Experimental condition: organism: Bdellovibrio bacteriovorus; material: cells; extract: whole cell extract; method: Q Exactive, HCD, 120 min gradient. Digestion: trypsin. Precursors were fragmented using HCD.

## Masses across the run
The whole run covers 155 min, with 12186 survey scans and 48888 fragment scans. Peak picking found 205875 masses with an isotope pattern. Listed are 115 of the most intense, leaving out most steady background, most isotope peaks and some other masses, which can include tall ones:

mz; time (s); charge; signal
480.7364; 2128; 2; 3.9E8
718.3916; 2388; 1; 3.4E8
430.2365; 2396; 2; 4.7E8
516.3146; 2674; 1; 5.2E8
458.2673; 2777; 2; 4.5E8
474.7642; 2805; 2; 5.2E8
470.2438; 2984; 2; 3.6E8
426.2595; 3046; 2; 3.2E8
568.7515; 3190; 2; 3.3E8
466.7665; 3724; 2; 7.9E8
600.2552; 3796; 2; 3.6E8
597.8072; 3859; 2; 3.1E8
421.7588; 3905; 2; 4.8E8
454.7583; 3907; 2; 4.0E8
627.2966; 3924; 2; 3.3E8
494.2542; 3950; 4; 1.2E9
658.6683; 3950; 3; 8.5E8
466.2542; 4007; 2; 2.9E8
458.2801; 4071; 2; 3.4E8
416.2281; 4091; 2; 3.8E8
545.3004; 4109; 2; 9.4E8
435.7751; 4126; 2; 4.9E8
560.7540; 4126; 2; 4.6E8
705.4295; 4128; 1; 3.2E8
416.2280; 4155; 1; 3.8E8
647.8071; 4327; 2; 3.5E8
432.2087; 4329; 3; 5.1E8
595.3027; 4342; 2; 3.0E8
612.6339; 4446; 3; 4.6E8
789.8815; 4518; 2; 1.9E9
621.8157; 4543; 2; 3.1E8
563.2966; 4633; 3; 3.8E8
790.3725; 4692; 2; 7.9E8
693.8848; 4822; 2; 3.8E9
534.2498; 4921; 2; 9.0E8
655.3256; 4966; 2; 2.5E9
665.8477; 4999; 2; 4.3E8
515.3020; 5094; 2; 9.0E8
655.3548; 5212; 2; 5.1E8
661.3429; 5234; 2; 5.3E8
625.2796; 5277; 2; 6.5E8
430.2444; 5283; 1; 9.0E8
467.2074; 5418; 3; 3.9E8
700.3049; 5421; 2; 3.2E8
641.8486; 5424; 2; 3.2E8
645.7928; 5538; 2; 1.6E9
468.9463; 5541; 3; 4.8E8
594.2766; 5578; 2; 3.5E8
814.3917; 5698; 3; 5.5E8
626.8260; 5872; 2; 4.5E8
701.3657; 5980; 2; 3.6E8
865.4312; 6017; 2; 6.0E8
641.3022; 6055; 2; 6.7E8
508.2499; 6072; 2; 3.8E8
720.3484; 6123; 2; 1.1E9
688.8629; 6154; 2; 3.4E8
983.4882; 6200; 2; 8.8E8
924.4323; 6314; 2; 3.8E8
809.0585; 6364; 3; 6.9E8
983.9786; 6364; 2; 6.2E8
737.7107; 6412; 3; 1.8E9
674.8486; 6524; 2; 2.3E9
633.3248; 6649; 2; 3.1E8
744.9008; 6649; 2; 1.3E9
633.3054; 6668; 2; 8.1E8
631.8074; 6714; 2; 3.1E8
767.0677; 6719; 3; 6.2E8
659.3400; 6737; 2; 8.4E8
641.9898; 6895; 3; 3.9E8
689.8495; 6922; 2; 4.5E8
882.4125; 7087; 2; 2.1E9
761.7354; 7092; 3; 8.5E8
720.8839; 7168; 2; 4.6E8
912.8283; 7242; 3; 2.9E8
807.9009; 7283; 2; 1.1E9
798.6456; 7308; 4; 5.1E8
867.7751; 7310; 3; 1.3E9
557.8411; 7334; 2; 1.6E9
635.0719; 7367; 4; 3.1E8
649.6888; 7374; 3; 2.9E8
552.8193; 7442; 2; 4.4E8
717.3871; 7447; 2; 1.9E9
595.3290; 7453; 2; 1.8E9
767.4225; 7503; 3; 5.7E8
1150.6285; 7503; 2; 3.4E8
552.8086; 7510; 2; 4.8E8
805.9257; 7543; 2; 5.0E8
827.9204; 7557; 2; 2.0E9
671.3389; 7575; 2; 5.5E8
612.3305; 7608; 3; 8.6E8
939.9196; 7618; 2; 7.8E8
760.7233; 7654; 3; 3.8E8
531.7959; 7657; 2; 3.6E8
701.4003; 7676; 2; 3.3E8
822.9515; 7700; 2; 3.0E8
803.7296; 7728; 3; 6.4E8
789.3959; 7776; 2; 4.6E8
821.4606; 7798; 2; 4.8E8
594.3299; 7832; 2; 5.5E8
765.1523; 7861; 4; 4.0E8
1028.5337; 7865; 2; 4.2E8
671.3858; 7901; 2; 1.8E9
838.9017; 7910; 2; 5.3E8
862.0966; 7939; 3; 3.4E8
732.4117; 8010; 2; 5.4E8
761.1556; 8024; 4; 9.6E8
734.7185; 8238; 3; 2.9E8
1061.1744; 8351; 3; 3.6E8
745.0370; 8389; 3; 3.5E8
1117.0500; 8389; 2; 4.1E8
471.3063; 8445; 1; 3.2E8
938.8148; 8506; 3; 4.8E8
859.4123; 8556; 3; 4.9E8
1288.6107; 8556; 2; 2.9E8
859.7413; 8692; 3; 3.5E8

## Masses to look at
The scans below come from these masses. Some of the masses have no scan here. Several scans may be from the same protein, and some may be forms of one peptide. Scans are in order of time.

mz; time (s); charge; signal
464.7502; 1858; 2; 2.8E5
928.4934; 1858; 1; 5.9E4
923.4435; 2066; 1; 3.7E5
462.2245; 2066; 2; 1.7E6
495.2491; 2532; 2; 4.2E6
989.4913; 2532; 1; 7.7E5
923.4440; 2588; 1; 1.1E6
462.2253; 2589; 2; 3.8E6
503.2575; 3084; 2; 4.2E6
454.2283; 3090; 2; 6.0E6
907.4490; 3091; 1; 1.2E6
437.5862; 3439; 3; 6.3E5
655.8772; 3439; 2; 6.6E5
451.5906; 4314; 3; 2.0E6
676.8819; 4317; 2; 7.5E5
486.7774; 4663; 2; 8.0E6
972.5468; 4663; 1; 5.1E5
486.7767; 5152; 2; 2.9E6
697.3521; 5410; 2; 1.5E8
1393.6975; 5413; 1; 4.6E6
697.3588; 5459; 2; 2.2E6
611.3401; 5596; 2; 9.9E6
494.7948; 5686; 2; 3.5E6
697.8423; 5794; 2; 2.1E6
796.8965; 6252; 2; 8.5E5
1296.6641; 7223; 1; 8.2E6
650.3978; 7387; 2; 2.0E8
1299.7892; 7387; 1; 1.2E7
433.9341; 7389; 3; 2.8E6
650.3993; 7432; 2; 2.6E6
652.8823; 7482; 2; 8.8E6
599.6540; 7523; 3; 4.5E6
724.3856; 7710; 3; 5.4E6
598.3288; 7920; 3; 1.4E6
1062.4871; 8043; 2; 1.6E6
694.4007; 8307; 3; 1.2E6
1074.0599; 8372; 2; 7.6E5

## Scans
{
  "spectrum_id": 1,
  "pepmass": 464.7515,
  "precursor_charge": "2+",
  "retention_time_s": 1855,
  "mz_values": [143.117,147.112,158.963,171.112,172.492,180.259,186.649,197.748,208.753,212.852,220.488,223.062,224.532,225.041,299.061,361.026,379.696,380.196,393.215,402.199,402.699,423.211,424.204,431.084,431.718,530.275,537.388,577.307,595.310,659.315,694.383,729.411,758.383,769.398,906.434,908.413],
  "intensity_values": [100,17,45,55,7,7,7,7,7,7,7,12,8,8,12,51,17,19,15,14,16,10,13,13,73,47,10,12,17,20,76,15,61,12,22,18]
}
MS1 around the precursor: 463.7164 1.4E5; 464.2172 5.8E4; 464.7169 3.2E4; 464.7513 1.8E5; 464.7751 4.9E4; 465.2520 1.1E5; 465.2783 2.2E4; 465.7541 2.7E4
Best candidate: AVVEHM(ox)VK (confidence 99%)
Labelled peaks: 147.112 is y1, 393.215 is y3, 530.275 is y4, 659.315 is y5, 758.383 is y6, 379.696 is y6^2, 171.112 is b2, 694.383 is y6-CH4SO, 143.117 is a2

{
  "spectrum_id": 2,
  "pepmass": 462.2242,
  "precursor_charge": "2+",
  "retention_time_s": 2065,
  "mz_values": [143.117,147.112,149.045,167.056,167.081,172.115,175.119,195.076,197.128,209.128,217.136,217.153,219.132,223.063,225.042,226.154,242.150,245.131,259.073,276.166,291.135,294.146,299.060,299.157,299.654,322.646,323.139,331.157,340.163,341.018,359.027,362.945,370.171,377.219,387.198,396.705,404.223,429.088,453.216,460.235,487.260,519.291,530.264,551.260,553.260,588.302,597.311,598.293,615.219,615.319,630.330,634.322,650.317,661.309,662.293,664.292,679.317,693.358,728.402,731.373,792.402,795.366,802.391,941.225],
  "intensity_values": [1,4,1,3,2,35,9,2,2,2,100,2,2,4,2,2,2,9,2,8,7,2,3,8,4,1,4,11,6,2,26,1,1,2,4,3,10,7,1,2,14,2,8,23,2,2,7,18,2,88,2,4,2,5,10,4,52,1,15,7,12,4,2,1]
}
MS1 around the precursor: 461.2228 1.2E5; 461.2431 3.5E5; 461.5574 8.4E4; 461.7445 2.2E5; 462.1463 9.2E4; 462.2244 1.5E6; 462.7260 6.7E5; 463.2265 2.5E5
Best candidate: MIQM(ox)QTR (confidence 99%)
Labelled peaks: 175.119 is y1, 276.166 is y2, 404.223 is y3, 551.260 is y4, 679.317 is y5, 340.163 is y5^2, 792.402 is y6, 396.705 is y6^2, 245.131 is b2, 387.198 is y3-NH3, 487.260 is y4-CH4SO, 615.319 is y5-CH4SO, 661.309 is y5-H2O, 662.293 is y5-NH3, 331.157 is y5-H2O^2, 728.402 is y6-CH4SO, 217.136 is a2, 453.216 is precursor-H2O^2, 242.150 is int(IQ)

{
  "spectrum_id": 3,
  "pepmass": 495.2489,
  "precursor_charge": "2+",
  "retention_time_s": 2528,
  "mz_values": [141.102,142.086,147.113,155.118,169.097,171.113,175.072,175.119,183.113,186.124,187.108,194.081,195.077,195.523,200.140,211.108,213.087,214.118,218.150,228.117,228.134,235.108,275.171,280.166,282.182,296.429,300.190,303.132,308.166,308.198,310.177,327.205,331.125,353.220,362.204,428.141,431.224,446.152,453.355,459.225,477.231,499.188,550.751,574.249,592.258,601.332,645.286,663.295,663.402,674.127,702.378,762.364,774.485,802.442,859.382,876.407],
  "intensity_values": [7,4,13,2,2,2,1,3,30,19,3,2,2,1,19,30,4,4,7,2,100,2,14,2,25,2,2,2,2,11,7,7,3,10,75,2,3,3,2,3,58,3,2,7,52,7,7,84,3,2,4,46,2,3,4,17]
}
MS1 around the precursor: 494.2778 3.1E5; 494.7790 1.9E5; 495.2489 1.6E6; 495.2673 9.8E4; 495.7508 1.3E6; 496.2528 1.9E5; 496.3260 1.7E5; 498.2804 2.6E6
Best candidate: LNVADN(deam)SGAK (confidence 99%)
Labelled peaks: 147.113 is y1, 218.150 is y2, 275.171 is y3, 362.204 is y4, 477.231 is y5, 592.258 is y6, 663.295 is y7, 762.364 is y8, 876.407 is y9, 228.134 is b2, 327.205 is b3, 459.225 is y5-H2O, 574.249 is y6-H2O, 645.286 is y7-H2O, 859.382 is y9-NH3, 211.108 is b2-NH3, 310.177 is b3-NH3, 200.140 is a2, 171.113 is int(VA), 186.124 is int(NV-CO), 214.118 is int(NV), 331.125 is int(N(deam)SGA)

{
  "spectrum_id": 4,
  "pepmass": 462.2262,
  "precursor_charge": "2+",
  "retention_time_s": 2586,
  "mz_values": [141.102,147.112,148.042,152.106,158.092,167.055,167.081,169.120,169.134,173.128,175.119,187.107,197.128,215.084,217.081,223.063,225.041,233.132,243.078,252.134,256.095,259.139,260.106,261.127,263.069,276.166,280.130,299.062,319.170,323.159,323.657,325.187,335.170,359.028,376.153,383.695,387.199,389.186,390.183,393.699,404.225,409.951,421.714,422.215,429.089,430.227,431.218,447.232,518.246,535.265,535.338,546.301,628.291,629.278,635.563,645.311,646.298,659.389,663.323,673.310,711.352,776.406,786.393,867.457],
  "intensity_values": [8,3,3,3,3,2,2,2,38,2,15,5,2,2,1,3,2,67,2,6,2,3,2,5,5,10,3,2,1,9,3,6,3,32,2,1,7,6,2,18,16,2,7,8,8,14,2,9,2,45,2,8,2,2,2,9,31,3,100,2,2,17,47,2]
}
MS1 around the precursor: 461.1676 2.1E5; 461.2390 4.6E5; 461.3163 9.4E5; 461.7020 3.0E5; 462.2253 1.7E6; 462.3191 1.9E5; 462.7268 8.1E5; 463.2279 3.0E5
Same precursor as scan 2, but 9 min later. A modification may sit on another residue here, which would move the fragments between the two sites. Shared peaks include that scan's y1, y2 and y3.
Best candidate: M(ox)IQMQTR (confidence 99%)
Labelled peaks: 175.119 is y1, 276.166 is y2, 404.225 is y3, 535.265 is y4, 663.323 is y5, 776.406 is y6, 261.127 is b2, 389.186 is b3, 158.092 is y1-NH3, 259.139 is y2-NH3, 387.199 is y3-NH3, 645.311 is y5-H2O, 646.298 is y5-NH3, 323.159 is y5-H2O^2, 323.657 is y5-NH3^2, 197.128 is b2-CH4SO, 325.187 is b3-CH4SO, 233.132 is a2, 430.227 is precursor-CH4SO^2, 260.106 is int(QM)

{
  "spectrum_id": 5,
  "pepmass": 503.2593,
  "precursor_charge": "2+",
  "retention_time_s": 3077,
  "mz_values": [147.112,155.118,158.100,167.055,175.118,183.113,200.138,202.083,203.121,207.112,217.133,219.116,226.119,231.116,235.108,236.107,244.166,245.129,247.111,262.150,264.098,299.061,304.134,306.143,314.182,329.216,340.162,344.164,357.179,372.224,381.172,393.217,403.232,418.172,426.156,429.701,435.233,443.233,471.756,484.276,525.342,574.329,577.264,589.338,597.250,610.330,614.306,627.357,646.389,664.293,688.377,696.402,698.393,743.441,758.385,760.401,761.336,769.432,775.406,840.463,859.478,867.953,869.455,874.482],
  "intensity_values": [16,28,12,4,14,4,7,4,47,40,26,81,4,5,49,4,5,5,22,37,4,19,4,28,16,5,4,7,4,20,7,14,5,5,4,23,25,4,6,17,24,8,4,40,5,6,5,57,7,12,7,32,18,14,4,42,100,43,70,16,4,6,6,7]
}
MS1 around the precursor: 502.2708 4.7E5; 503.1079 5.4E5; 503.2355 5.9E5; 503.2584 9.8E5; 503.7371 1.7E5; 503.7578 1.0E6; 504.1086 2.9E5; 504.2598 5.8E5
Best candidate: MVSNASALGR (confidence 50%)
Labelled peaks: 175.118 is y1, 574.329 is y6, 688.377 is y7, 775.406 is y8, 874.482 is y9, 231.116 is b2, 758.385 is y8-NH3, 203.121 is a2
Probably mixed in: M(ox)VGNPVM(ox)VK (2+), giving 147.112 is y1, 247.111 is b2, 304.134 is b3, 393.217 is y3, 418.172 is b4, 589.338 is y5, 760.401 is y7, 761.336 is b7

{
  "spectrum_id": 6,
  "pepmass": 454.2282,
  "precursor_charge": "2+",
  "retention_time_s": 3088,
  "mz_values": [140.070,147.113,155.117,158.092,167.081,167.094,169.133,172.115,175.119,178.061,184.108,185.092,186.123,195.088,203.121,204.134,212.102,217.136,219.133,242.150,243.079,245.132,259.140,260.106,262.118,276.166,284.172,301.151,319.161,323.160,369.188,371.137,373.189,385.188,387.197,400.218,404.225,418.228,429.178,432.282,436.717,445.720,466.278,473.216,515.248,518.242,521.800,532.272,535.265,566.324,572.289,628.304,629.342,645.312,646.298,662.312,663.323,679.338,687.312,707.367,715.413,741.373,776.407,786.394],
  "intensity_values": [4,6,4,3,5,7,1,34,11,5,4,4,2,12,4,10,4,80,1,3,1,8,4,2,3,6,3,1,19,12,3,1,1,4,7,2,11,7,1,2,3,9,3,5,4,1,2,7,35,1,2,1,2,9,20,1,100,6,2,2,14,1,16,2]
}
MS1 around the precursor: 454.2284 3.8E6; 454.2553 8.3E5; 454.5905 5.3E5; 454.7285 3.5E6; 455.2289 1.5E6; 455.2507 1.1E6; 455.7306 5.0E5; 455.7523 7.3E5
Compared with scan 2, this peptide measures about 15.99 Da lighter. Shared peaks include that scan's b2, y1, y2 and y3. Shifted by that mass: scan 2's y4 to 535.265, y5 to 663.323, y6 to 776.407.
Best candidate: MIQMQTR (confidence 99%)
Labelled peaks: 175.119 is y1, 276.166 is y2, 404.225 is y3, 535.265 is y4, 663.323 is y5, 776.407 is y6, 245.132 is b2, 373.189 is b3, 158.092 is y1-NH3, 259.140 is y2-NH3, 387.197 is y3-NH3, 518.242 is y4-NH3, 645.312 is y5-H2O, 646.298 is y5-NH3, 323.160 is y5-H2O^2, 217.136 is a2, 242.150 is int(IQ), 260.106 is int(QM)

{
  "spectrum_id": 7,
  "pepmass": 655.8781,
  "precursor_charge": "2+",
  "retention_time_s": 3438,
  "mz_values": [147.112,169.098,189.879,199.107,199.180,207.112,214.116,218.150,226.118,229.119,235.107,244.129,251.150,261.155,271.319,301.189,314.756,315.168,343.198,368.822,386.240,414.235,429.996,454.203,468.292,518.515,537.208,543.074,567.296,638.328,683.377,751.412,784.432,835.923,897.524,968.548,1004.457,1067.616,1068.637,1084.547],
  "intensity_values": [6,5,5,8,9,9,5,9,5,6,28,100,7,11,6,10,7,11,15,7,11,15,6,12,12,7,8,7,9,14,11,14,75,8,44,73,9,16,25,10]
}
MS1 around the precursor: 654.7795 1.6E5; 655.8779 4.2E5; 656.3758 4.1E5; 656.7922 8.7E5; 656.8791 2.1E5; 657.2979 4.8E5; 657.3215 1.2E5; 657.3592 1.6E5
Best candidate: SGVVAITTNHIAK (confidence 99%)
Labelled peaks: 147.112 is y1, 218.150 is y2, 468.292 is y4, 683.377 is y6, 784.432 is y7, 897.524 is y8, 968.548 is y9, 1067.616 is y10, 244.129 is b3, 343.198 is b4, 414.235 is b5, 226.118 is b3-H2O, 386.240 is a5, 251.150 is int(HI), 454.203 is int(TTNH)

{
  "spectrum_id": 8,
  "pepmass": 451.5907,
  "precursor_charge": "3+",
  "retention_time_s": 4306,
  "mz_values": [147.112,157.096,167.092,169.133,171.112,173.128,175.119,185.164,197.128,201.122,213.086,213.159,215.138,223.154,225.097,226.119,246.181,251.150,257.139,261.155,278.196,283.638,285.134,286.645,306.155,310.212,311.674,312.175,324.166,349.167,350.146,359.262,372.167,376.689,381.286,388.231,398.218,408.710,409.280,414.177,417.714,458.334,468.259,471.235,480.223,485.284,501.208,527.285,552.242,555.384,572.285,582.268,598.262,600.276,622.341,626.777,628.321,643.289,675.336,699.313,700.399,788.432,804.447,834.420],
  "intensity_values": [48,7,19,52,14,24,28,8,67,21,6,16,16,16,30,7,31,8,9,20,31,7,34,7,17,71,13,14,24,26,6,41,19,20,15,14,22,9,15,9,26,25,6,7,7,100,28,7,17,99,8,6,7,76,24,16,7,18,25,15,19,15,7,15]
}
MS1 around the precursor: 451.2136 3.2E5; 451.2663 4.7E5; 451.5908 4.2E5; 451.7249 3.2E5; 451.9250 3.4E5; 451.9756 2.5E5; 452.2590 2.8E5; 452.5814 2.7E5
Best candidate: VSHFEPTPVLVK (confidence 99%)
Labelled peaks: 147.112 is y1, 246.181 is y2, 359.262 is y3, 458.334 is y4, 555.384 is y5, 278.196 is y5^2, 324.166 is b3, 471.235 is b4, 600.276 is b5, 349.167 is b6^2, 306.155 is b3-H2O, 582.268 is b5-H2O, 572.285 is a5, 310.212 is int(PVL), 372.167 is int(SHF), 409.280 is int(PVLV), 414.177 is int(HFE), 501.208 is int(SHFE)

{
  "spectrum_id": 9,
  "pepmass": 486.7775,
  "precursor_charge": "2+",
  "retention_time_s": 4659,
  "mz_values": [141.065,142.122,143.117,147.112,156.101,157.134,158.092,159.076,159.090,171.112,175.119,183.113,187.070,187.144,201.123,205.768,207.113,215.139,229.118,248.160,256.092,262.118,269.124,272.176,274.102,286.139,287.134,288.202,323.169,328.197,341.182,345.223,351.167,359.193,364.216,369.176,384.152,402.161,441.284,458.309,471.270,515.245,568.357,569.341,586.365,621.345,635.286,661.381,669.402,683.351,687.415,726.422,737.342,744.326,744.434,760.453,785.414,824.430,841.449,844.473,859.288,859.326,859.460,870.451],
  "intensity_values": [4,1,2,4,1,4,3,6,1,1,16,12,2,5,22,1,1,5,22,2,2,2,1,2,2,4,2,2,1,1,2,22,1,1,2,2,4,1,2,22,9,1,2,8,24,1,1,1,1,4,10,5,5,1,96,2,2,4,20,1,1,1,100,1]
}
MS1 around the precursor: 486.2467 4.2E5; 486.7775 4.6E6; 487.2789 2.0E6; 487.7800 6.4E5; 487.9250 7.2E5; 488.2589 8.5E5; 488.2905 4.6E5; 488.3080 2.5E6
Best candidate: LDGTQLGLR (confidence 99%)
Labelled peaks: 175.119 is y1, 288.202 is y2, 345.223 is y3, 458.309 is y4, 586.365 is y5, 687.415 is y6, 744.434 is y7, 859.460 is y8, 229.118 is b2, 286.139 is b3, 515.245 is b5, 158.092 is y1-NH3, 328.197 is y3-NH3, 441.284 is y4-NH3, 569.341 is y5-NH3, 669.402 is y6-H2O, 726.422 is y7-H2O, 841.449 is y8-H2O, 369.176 is b4-H2O, 201.123 is a2, 141.065 is int(GT-H2O), 143.117 is int(LG-CO), 159.076 is int(GT), 171.112 is int(LG), 256.092 is int(DGT-H2O), 269.124 is int(GTQ-H2O), 274.102 is int(DGT), 287.134 is int(GTQ), 402.161 is int(DGTQ)

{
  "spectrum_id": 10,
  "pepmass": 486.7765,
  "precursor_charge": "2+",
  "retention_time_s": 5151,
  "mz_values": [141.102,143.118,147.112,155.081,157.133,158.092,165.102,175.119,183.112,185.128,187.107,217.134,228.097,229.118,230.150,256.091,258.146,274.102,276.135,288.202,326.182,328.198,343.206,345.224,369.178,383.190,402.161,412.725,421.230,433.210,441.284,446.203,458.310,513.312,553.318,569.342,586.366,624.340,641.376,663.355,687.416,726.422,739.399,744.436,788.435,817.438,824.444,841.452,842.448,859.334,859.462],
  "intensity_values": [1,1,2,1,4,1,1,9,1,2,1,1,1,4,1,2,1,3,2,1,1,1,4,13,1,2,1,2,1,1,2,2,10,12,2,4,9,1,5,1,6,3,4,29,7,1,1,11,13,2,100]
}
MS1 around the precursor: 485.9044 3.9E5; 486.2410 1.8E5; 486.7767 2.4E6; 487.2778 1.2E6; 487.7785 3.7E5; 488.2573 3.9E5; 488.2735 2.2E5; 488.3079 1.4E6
Same precursor as scan 9, but 8 min later. Recurring here: that scan's y1, y2, y3, y4, y5, y6, y7 and y8.
Best candidate: LDGTQLGLR (confidence 99%)
Labelled peaks: 175.119 is y1, 288.202 is y2, 345.224 is y3, 458.310 is y4, 586.366 is y5, 687.416 is y6, 744.436 is y7, 859.462 is y8, 229.118 is b2, 158.092 is y1-NH3, 328.198 is y3-NH3, 441.284 is y4-NH3, 569.342 is y5-NH3, 726.422 is y7-H2O, 841.452 is y8-H2O, 421.230 is y8-H2O^2, 369.178 is b4-H2O, 258.146 is a3, 256.091 is int(DGT-H2O), 274.102 is int(DGT), 402.161 is int(DGTQ)

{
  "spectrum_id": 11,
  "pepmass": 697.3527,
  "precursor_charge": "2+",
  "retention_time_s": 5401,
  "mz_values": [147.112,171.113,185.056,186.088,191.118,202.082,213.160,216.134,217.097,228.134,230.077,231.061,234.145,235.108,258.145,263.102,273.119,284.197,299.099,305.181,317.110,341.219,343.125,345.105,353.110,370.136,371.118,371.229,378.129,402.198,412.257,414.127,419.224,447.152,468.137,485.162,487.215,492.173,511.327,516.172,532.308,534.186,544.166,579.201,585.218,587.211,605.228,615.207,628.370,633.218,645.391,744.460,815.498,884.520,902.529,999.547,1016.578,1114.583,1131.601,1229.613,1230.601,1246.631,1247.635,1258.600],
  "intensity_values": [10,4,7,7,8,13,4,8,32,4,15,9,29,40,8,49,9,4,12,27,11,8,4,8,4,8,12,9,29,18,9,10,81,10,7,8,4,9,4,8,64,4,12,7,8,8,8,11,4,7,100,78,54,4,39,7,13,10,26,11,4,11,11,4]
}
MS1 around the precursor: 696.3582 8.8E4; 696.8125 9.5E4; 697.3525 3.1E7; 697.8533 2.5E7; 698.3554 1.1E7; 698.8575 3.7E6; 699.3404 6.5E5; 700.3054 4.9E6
Best candidate: FDDNSAVLINASK (confidence 99%)
Labelled peaks: 147.112 is y1, 234.145 is y2, 305.181 is y3, 419.224 is y4, 532.308 is y5, 645.391 is y6, 744.460 is y7, 815.498 is y8, 902.529 is y9, 1016.578 is y10, 1131.601 is y11, 1246.631 is y12, 263.102 is b2, 378.129 is b3, 492.173 is b4, 579.201 is b5, 216.134 is y2-H2O, 402.198 is y4-NH3, 628.370 is y6-NH3, 884.520 is y9-H2O, 999.547 is y10-NH3, 633.218 is b6-NH3, 235.108 is a2, 171.113 is int(AV), 186.088 is int(NA), 202.082 is int(NS), 213.160 is int(VL), 228.134 is int(IN), 230.077 is int(DN), 231.061 is int(DD), 258.145 is int(SAV), 273.119 is int(NSA), 284.197 is int(AVL), 299.099 is int(DNS-H2O), 317.110 is int(DNS), 341.219 is int(LIN), 345.105 is int(DDN), 371.229 is int(SAVL), 412.257 is int(LINA), 1247.635 is y12 M+1

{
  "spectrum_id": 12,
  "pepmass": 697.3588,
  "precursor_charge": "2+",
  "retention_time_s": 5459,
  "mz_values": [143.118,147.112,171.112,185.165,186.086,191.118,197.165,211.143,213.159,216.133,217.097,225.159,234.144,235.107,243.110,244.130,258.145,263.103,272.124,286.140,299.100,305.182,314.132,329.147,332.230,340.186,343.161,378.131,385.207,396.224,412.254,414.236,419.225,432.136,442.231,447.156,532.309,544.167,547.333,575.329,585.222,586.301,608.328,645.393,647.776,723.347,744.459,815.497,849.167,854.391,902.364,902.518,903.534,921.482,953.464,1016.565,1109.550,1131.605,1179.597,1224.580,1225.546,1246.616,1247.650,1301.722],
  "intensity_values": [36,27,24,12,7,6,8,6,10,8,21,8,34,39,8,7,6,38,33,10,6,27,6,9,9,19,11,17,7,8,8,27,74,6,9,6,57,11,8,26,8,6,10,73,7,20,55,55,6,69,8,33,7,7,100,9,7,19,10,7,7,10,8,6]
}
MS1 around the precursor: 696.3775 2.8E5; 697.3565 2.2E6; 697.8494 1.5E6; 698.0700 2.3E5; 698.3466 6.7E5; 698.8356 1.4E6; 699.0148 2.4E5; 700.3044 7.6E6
The same precursor as scan 11. Shared peaks include scan 11's y5, y6, y7, y8, y9, y10, y11 and y12.
Best candidate: FDDNSAVLINASK (confidence 90%)
Labelled peaks: 147.112 is y1, 234.144 is y2, 305.182 is y3, 419.225 is y4, 532.309 is y5, 645.393 is y6, 744.459 is y7, 815.497 is y8, 902.518 is y9, 1016.565 is y10, 1131.605 is y11, 1246.616 is y12, 263.103 is b2, 378.131 is b3, 216.133 is y2-H2O, 235.107 is a2, 143.118 is int(AV-CO), 171.112 is int(AV), 185.165 is int(VL-CO), 186.086 is int(NA), 213.159 is int(VL), 258.145 is int(SAV), 412.254 is int(LINA), 432.136 is int(DDNS)

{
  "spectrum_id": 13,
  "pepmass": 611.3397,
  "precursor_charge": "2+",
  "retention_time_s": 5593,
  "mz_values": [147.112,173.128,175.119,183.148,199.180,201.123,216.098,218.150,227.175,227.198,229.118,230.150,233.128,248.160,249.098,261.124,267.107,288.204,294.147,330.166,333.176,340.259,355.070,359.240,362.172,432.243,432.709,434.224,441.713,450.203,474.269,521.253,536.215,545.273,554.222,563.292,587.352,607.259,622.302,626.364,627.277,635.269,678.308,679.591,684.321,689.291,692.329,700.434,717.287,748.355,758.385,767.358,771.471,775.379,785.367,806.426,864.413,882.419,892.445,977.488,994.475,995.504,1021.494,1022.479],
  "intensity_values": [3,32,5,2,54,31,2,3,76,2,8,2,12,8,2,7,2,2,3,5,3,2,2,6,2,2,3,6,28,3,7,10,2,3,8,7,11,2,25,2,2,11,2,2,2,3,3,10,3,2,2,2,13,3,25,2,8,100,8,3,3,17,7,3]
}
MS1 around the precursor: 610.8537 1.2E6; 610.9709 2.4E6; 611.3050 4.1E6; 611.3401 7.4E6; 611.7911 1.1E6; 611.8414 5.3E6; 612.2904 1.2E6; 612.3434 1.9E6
Best candidate: LLLPYTSGETK (confidence 99%)
Labelled peaks: 147.112 is y1, 248.160 is y2, 434.224 is y4, 521.253 is y5, 622.302 is y6, 785.367 is y7, 882.419 is y8, 441.713 is y8^2, 995.504 is y9, 227.175 is b2, 340.259 is b3, 230.150 is y2-H2O, 767.358 is y7-H2O, 864.413 is y8-H2O, 432.709 is y8-H2O^2, 977.488 is y9-H2O, 199.180 is a2, 233.128 is int(PY-CO), 261.124 is int(PY), 362.172 is int(PYT), 635.269 is int(PYTSGE)

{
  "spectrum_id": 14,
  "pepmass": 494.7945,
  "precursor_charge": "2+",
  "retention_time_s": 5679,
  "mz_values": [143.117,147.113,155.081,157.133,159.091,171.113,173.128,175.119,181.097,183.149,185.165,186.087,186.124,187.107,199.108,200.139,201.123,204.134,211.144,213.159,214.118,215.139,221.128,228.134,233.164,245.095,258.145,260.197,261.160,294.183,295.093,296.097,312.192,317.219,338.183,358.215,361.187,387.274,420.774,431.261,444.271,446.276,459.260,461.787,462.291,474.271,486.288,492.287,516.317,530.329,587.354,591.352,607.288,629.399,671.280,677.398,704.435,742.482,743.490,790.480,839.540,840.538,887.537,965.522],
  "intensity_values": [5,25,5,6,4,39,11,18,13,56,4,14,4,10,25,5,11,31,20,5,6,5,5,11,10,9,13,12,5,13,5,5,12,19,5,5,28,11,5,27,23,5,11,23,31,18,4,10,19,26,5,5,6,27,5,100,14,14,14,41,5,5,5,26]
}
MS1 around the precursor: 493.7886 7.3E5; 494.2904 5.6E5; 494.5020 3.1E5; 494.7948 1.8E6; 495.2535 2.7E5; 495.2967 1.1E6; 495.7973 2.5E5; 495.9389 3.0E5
Best candidate: TPIFVNIGK (confidence 99%)
Labelled peaks: 147.113 is y1, 204.134 is y2, 317.219 is y3, 431.261 is y4, 530.329 is y5, 677.398 is y6, 790.480 is y7, 887.537 is y8, 444.271 is y8^2, 199.108 is b2, 312.192 is b3, 459.260 is b4, 186.124 is y2-H2O, 187.107 is y2-NH3, 181.097 is b2-H2O, 294.183 is b3-H2O, 171.113 is a2, 183.149 is int(PI-CO), 200.139 is int(NI-CO), 211.144 is int(PI), 214.118 is int(VN), 228.134 is int(NI), 233.164 is int(IF-CO), 261.160 is int(IF), 358.215 is int(PIF), 361.187 is int(FVN), 474.271 is int(IFVN)
Probably mixed in: M(ox)PLIEVIR (2+), giving 175.119 is y1, 245.095 is b2, 387.274 is y3, 516.317 is y4, 629.399 is y5, 742.482 is y6, 839.540 is y7

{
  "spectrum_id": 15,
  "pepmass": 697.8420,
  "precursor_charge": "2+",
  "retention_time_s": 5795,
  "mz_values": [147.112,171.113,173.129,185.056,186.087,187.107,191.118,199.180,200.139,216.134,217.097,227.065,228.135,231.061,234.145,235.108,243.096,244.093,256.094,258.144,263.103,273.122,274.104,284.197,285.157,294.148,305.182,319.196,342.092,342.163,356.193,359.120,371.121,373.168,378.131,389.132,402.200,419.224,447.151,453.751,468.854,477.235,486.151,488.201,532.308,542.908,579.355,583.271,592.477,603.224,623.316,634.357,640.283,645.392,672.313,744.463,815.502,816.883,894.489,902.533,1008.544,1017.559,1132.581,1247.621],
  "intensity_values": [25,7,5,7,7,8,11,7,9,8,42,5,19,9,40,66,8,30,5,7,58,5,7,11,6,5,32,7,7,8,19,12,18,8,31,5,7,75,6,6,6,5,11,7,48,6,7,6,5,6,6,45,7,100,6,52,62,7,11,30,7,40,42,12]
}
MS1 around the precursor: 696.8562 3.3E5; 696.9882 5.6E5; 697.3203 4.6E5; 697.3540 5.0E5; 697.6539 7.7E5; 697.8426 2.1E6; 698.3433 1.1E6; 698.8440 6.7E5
Compared with scan 12, this peptide measures about 0.97 Da heavier. Shared peaks include scan 12's y2, y3, y4, y5, y6, y7, y8 and y9. Shifted by that mass: scan 12's y11 to 1132.581.
Best candidate: FDDN(deam)SAVLINASK (confidence 99%)
Labelled peaks: 147.112 is y1, 234.145 is y2, 305.182 is y3, 419.224 is y4, 532.308 is y5, 645.392 is y6, 744.463 is y7, 815.502 is y8, 902.533 is y9, 1017.559 is y10, 1132.581 is y11, 1247.621 is y12, 263.103 is b2, 378.131 is b3, 216.134 is y2-H2O, 402.200 is y4-NH3, 235.108 is a2, 171.113 is int(AV), 186.087 is int(NA), 200.139 is int(IN-CO), 228.135 is int(IN), 231.061 is int(DD), 256.094 is int(N(deam)SA-H2O), 258.144 is int(SAV), 273.122 is int(NAS), 274.104 is int(N(deam)SA), 284.197 is int(AVL), 389.132 is int(DN(deam)SA)

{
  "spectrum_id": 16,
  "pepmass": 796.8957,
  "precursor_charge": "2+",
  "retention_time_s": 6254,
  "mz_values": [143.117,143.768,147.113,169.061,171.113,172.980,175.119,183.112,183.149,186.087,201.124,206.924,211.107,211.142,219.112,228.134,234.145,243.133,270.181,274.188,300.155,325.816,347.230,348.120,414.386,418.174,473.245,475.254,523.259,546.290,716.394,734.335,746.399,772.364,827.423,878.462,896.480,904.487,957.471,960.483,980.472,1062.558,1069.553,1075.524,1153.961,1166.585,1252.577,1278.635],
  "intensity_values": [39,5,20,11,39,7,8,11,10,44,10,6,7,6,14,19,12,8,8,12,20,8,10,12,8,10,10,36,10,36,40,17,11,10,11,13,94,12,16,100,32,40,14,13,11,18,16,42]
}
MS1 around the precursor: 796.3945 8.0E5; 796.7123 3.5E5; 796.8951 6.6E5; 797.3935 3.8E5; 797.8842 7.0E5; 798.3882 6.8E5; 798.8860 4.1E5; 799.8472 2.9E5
Best candidate: GLEFANPM(ox)GIAGGVDK with an M+1 precursor (confidence 90%)
Labelled peaks: 147.113 is y1, 475.254 is y5, 546.290 is y6, 716.394 is y8, 960.483 is y10, 171.113 is b2, 300.155 is b3, 896.480 is y10-CH4SO, 143.117 is a2, 186.087 is int(AGG)

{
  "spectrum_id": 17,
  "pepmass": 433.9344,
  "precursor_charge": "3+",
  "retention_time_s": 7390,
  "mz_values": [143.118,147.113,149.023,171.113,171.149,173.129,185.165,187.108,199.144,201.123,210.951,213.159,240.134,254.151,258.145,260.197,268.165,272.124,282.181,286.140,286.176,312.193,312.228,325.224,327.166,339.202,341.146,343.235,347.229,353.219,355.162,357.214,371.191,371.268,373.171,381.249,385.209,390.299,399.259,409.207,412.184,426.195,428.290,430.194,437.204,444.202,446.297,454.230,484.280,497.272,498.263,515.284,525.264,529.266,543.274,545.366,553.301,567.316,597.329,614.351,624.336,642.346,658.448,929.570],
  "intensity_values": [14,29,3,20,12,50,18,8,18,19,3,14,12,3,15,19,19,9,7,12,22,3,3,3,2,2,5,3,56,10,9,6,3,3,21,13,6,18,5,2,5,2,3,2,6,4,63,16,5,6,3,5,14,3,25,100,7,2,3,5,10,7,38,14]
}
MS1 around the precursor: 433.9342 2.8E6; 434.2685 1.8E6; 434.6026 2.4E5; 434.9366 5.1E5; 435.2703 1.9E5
Best candidate: VASIGDVIVVSIK (confidence 99%)
Labelled peaks: 147.113 is y1, 260.197 is y2, 347.229 is y3, 446.297 is y4, 545.366 is y5, 658.448 is y6, 929.570 is y9, 171.113 is b2, 258.145 is b3, 543.274 is b6, 642.346 is b7, 428.290 is y4-H2O, 240.134 is b3-H2O, 353.219 is b4-H2O, 525.264 is b6-H2O, 624.336 is b7-H2O, 143.118 is a2, 515.284 is a6, 614.351 is a7, 171.149 is int(VV-CO), 173.129 is int(SI-CO), 185.165 is int(VI-CO), 187.108 is int(VS), 199.144 is int(VV), 201.123 is int(SI), 213.159 is int(VI), 268.165 is int(VVS-H2O), 272.124 is int(GDV), 286.140 is int(IGD), 286.176 is int(VVS), 312.228 is int(VIV), 373.171 is int(SIGD), 385.209 is int(IGDV), 399.259 is int(IVVS)

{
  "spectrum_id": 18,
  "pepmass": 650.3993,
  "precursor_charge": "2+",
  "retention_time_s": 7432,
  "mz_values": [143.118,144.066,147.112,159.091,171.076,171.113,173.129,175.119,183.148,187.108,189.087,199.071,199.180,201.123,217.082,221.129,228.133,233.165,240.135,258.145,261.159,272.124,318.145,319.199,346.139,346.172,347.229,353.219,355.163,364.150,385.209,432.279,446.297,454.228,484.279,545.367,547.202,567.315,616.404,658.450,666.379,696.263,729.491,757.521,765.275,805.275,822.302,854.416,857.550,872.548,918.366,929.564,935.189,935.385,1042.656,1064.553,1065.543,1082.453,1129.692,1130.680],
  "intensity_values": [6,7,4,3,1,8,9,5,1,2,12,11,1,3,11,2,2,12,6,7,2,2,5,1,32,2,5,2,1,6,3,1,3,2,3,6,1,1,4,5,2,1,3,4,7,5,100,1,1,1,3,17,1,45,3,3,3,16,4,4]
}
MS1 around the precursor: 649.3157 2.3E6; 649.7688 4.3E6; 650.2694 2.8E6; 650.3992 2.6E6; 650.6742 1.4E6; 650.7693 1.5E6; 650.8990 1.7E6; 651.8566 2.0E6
The same neutral mass as scan 17, at another charge. Recurring here: scan 17's b2, b3, y1, y3, y4, y5, y6 and y9.
Best candidate: VASIGDVIVVSIK (confidence 99%)
Labelled peaks: 147.112 is y1, 347.229 is y3, 446.297 is y4, 545.367 is y5, 658.450 is y6, 757.521 is y7, 872.548 is y8, 929.564 is y9, 1042.656 is y10, 1129.692 is y11, 171.113 is b2, 258.145 is b3, 240.135 is b3-H2O, 353.219 is b4-H2O, 143.118 is a2
Probably mixed in: TSDLDTGSSEVQIALLTAK (3+), giving 189.087 is b2, 319.199 is y3, 432.279 is y4, 616.404 is y6, 729.491 is y7, 857.550 is y8

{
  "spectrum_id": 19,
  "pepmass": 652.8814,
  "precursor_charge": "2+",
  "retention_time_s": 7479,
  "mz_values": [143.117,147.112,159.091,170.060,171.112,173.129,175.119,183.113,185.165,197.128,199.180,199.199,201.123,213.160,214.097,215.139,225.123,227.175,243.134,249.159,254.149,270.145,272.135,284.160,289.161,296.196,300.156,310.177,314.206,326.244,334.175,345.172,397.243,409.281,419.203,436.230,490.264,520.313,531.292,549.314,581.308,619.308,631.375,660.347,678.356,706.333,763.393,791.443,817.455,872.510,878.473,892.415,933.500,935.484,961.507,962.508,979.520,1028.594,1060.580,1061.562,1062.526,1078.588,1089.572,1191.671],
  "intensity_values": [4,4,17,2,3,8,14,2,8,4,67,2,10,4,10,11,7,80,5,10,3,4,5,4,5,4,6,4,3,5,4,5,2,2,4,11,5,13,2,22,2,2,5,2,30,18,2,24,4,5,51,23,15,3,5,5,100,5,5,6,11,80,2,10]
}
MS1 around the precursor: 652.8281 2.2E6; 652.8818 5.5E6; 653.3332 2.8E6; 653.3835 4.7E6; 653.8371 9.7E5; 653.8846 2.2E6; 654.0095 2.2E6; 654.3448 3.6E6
Best candidate: ILVTSIELFNR (confidence 99%)
Labelled peaks: 175.119 is y1, 289.161 is y2, 436.230 is y3, 549.314 is y4, 678.356 is y5, 791.443 is y6, 878.473 is y7, 979.520 is y8, 490.264 is y8^2, 1078.588 is y9, 1191.671 is y10, 227.175 is b2, 326.244 is b3, 272.135 is y2-NH3, 419.203 is y3-NH3, 660.347 is y5-H2O, 961.507 is y8-H2O, 1060.580 is y9-H2O, 1061.562 is y9-NH3, 409.281 is b4-H2O, 199.180 is a2, 173.129 is int(VT-CO), 183.113 is int(VT-H2O), 185.165 is int(LV-CO), 201.123 is int(VT), 213.160 is int(LV), 296.196 is int(LVT-H2O), 314.206 is int(LVT), 962.508 is y8-H2O M+1
Probably mixed in: ELGLWSELSDR (2+), giving 243.134 is b2, 300.156 is b3, 619.308 is y5, 706.333 is y6, 892.415 is y7, 1062.526 is y9

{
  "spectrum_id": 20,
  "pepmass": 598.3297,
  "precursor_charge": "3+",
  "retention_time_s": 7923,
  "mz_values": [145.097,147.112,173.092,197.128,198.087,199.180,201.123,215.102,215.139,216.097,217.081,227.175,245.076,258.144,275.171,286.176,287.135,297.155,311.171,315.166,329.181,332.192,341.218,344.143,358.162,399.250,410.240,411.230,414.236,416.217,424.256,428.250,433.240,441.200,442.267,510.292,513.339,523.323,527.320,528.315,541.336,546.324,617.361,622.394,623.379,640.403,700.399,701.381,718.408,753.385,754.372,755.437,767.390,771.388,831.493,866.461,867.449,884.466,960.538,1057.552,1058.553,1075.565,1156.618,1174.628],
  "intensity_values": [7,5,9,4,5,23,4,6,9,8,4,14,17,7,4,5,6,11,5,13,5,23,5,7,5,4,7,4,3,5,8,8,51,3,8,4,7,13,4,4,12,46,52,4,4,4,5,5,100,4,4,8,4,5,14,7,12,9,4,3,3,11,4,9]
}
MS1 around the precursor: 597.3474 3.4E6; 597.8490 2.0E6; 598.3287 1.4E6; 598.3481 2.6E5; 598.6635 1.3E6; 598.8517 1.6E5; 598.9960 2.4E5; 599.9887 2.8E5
Best candidate: unknown

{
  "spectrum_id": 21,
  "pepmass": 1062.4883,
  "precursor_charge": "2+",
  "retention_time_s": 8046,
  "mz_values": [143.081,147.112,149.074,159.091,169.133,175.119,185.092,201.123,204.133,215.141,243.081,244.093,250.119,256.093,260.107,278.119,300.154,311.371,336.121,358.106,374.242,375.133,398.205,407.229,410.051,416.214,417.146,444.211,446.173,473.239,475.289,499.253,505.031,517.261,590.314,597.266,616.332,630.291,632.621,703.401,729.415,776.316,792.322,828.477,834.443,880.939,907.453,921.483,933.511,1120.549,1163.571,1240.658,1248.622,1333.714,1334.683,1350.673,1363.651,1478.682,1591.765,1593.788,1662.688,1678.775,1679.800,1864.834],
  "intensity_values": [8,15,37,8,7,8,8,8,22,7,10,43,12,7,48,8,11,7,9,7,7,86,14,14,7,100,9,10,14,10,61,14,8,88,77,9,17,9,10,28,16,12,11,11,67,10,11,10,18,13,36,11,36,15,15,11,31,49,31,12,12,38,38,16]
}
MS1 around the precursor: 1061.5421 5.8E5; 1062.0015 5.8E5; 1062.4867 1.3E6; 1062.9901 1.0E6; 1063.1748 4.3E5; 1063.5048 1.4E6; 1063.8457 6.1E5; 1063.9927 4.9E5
Best candidate: MQDASLDDWEVMIDTNIK (confidence 99%)
Labelled peaks: 147.112 is y1, 374.242 is y3, 475.289 is y4, 590.314 is y5, 703.401 is y6, 834.443 is y7, 933.511 is y8, 1248.622 is y10, 1363.651 is y11, 1478.682 is y12, 1591.765 is y13, 1678.775 is y14, 1864.834 is y16, 260.107 is b2, 375.133 is b3, 446.173 is b4, 243.081 is b2-NH3, 358.106 is b3-NH3, 201.123 is int(SL), 244.093 is int(QD), 444.211 is int(IDTN), 473.239 is int(EVMI), 159.091 is imm(W)

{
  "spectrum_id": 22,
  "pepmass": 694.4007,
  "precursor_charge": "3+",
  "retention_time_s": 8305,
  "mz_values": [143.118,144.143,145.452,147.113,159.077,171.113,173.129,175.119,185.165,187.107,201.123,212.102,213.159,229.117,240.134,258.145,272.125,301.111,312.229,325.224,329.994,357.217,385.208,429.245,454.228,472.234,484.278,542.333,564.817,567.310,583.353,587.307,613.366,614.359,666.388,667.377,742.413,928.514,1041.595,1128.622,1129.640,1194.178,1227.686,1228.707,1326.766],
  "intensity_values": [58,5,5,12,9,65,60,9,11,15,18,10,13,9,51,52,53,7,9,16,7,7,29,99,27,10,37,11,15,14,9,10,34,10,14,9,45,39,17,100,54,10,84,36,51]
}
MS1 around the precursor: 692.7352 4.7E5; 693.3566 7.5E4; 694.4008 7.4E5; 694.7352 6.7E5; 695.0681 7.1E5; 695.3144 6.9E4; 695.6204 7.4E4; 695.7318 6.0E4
Compared with scan 18, this peptide measures about 781.40 Da heavier. Recurring here: that scan's b2, b3 and y1. Moved by the same mass: that scan's y3 to 1128.622 (y10 here), y4 to 1227.686 (y11 here), y5 to 1326.766 (y12 here).
Best candidate: VASIGDVIVVSIK(cm)EALPNAK (confidence 75%)
Labelled peaks: 147.113 is y1, 429.245 is y4, 542.333 is y5, 613.366 is y6, 742.413 is y7, 928.514 is y8, 1041.595 is y9, 1128.622 is y10, 564.817 is y10^2, 1227.686 is y11, 614.359 is y11^2, 1326.766 is y12, 171.113 is b2, 258.145 is b3, 201.123 is y2-NH3, 240.134 is b3-H2O, 143.118 is a2, 159.077 is int(AS), 185.165 is int(VI-CO), 187.107 is int(VS), 212.102 is int(PN), 213.159 is int(VI), 272.125 is int(GDV), 312.229 is int(VIV), 385.208 is int(IGDV)

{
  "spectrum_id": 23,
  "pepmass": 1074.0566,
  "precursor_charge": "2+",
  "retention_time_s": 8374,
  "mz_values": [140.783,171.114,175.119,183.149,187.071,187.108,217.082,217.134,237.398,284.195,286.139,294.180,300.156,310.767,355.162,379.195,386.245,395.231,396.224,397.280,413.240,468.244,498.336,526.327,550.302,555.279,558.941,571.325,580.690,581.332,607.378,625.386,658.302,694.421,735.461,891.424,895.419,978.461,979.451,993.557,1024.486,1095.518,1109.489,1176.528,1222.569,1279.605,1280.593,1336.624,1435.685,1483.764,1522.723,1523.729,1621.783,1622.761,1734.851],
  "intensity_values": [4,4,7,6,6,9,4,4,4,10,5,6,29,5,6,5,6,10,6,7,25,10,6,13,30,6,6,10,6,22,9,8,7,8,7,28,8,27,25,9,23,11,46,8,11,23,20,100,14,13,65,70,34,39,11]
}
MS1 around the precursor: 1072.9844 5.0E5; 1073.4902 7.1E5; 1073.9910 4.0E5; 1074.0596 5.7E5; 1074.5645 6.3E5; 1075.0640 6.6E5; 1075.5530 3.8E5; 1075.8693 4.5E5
Best candidate: EGLLLVSVGGIMSPEDVFER (confidence 99%)
Labelled peaks: 175.119 is y1, 550.302 is y4, 891.424 is y7, 978.461 is y8, 1109.489 is y9, 1222.569 is y10, 1279.605 is y11, 1336.624 is y12, 1435.685 is y13, 1522.723 is y14, 1621.783 is y15, 1734.851 is y16, 187.071 is b2, 300.156 is b3, 413.240 is b4, 526.327 is b5, 625.386 is b6, 395.231 is b4-H2O, 607.378 is b6-H2O, 694.421 is b7-H2O, 171.114 is int(GL), 187.108 is int(VS), 284.195 is int(GLL), 397.280 is int(GLLL), 1523.729 is y14 M+1

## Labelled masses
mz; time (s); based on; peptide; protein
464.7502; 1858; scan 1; AVVEHM(ox)VK; Oxidoreductase (Q6MNE1)
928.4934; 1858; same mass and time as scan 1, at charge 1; AVVEHM(ox)VK; Oxidoreductase (Q6MNE1)
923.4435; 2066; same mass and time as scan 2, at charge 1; MIQM(ox)QTR; rplN
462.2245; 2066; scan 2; MIQM(ox)QTR; rplN
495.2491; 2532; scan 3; LNVADN(deam)SGAK; rplN
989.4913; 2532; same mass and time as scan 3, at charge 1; LNVADN(deam)SGAK; rplN
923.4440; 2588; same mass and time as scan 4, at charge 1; M(ox)IQMQTR; rplN
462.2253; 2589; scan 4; M(ox)IQMQTR; rplN
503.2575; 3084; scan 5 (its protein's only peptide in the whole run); MVSNASALGR (uncertain); sdhD, if the peptide is right (rests on one peptide)
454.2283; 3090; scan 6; MIQMQTR; rplN
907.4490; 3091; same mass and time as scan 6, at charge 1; MIQMQTR; rplN
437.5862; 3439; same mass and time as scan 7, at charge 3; SGVVAITTNHIAK; Transcriptional reguator, TetR family (Q6MHM0)
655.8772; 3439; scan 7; SGVVAITTNHIAK; Transcriptional reguator, TetR family (Q6MHM0)
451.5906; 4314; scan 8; VSHFEPTPVLVK; pyrD
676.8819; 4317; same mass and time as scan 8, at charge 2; VSHFEPTPVLVK; pyrD
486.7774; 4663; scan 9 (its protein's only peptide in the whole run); LDGTQLGLR; Uncharacterized protein (A0A161PRU2) (rests on one peptide)
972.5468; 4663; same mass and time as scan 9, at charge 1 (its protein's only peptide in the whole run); LDGTQLGLR; Uncharacterized protein (A0A161PRU2) (rests on one peptide)
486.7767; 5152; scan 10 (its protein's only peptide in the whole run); LDGTQLGLR; Uncharacterized protein (A0A161PRU2) (rests on one peptide)
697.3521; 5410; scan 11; FDDNSAVLINASK; rplN
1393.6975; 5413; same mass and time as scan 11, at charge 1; FDDNSAVLINASK; rplN
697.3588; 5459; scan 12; FDDNSAVLINASK; rplN
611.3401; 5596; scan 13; LLLPYTSGETK; Transcriptional reguator, TetR family (Q6MHM0)
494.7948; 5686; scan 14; TPIFVNIGK; pyrD
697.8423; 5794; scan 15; FDDN(deam)SAVLINASK; rplN
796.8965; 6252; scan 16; GLEFANPM(ox)GIAGGVDK with an M+1 precursor; pyrD
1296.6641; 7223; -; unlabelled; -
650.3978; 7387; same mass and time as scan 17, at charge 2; VASIGDVIVVSIK; rplN
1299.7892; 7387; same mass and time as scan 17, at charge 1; VASIGDVIVVSIK; rplN
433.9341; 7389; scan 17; VASIGDVIVVSIK; rplN
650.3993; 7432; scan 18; VASIGDVIVVSIK; rplN
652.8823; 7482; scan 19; ILVTSIELFNR; Transcriptional reguator, TetR family (Q6MHM0)
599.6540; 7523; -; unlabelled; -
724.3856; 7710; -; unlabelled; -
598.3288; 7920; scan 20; unlabelled; -
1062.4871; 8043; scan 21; MQDASLDDWEVMIDTNIK; Oxidoreductase (Q6MNE1)
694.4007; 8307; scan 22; VASIGDVIVVSIK(cm)EALPNAK (uncertain); rplN, if the peptide is right
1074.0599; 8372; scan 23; EGLLLVSVGGIMSPEDVFER; pyrD

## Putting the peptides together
- Scans 1 and 21: 2 peptides of Oxidoreductase (Bd1317, Q6MNE1). These scans cover residues 99-116 and 124-131 of its 255 residues.
- Scans 2, 3, 4, 6, 11, 12, 15, 17 and 18: 4 peptides of Large ribosomal subunit protein uL14 (rplN, Q6MJ24). These scans cover residues 1-17, 32-44 and 79-91 of its 122 residues. Scan 22 may belong here too.
- Scans 7, 13 and 19: 3 peptides of Transcriptional reguator, TetR family (Bd3521, Q6MHM0). These scans cover residues 7-30 and 183-193 of its 202 residues.
- Scans 8, 14, 16 and 23: 4 peptides of Dihydroorotate dehydrogenase (quinone) (pyrD, Q6MPX3). These scans cover residues 41-56, 126-134, 193-204 and 275-294 of its 327 residues.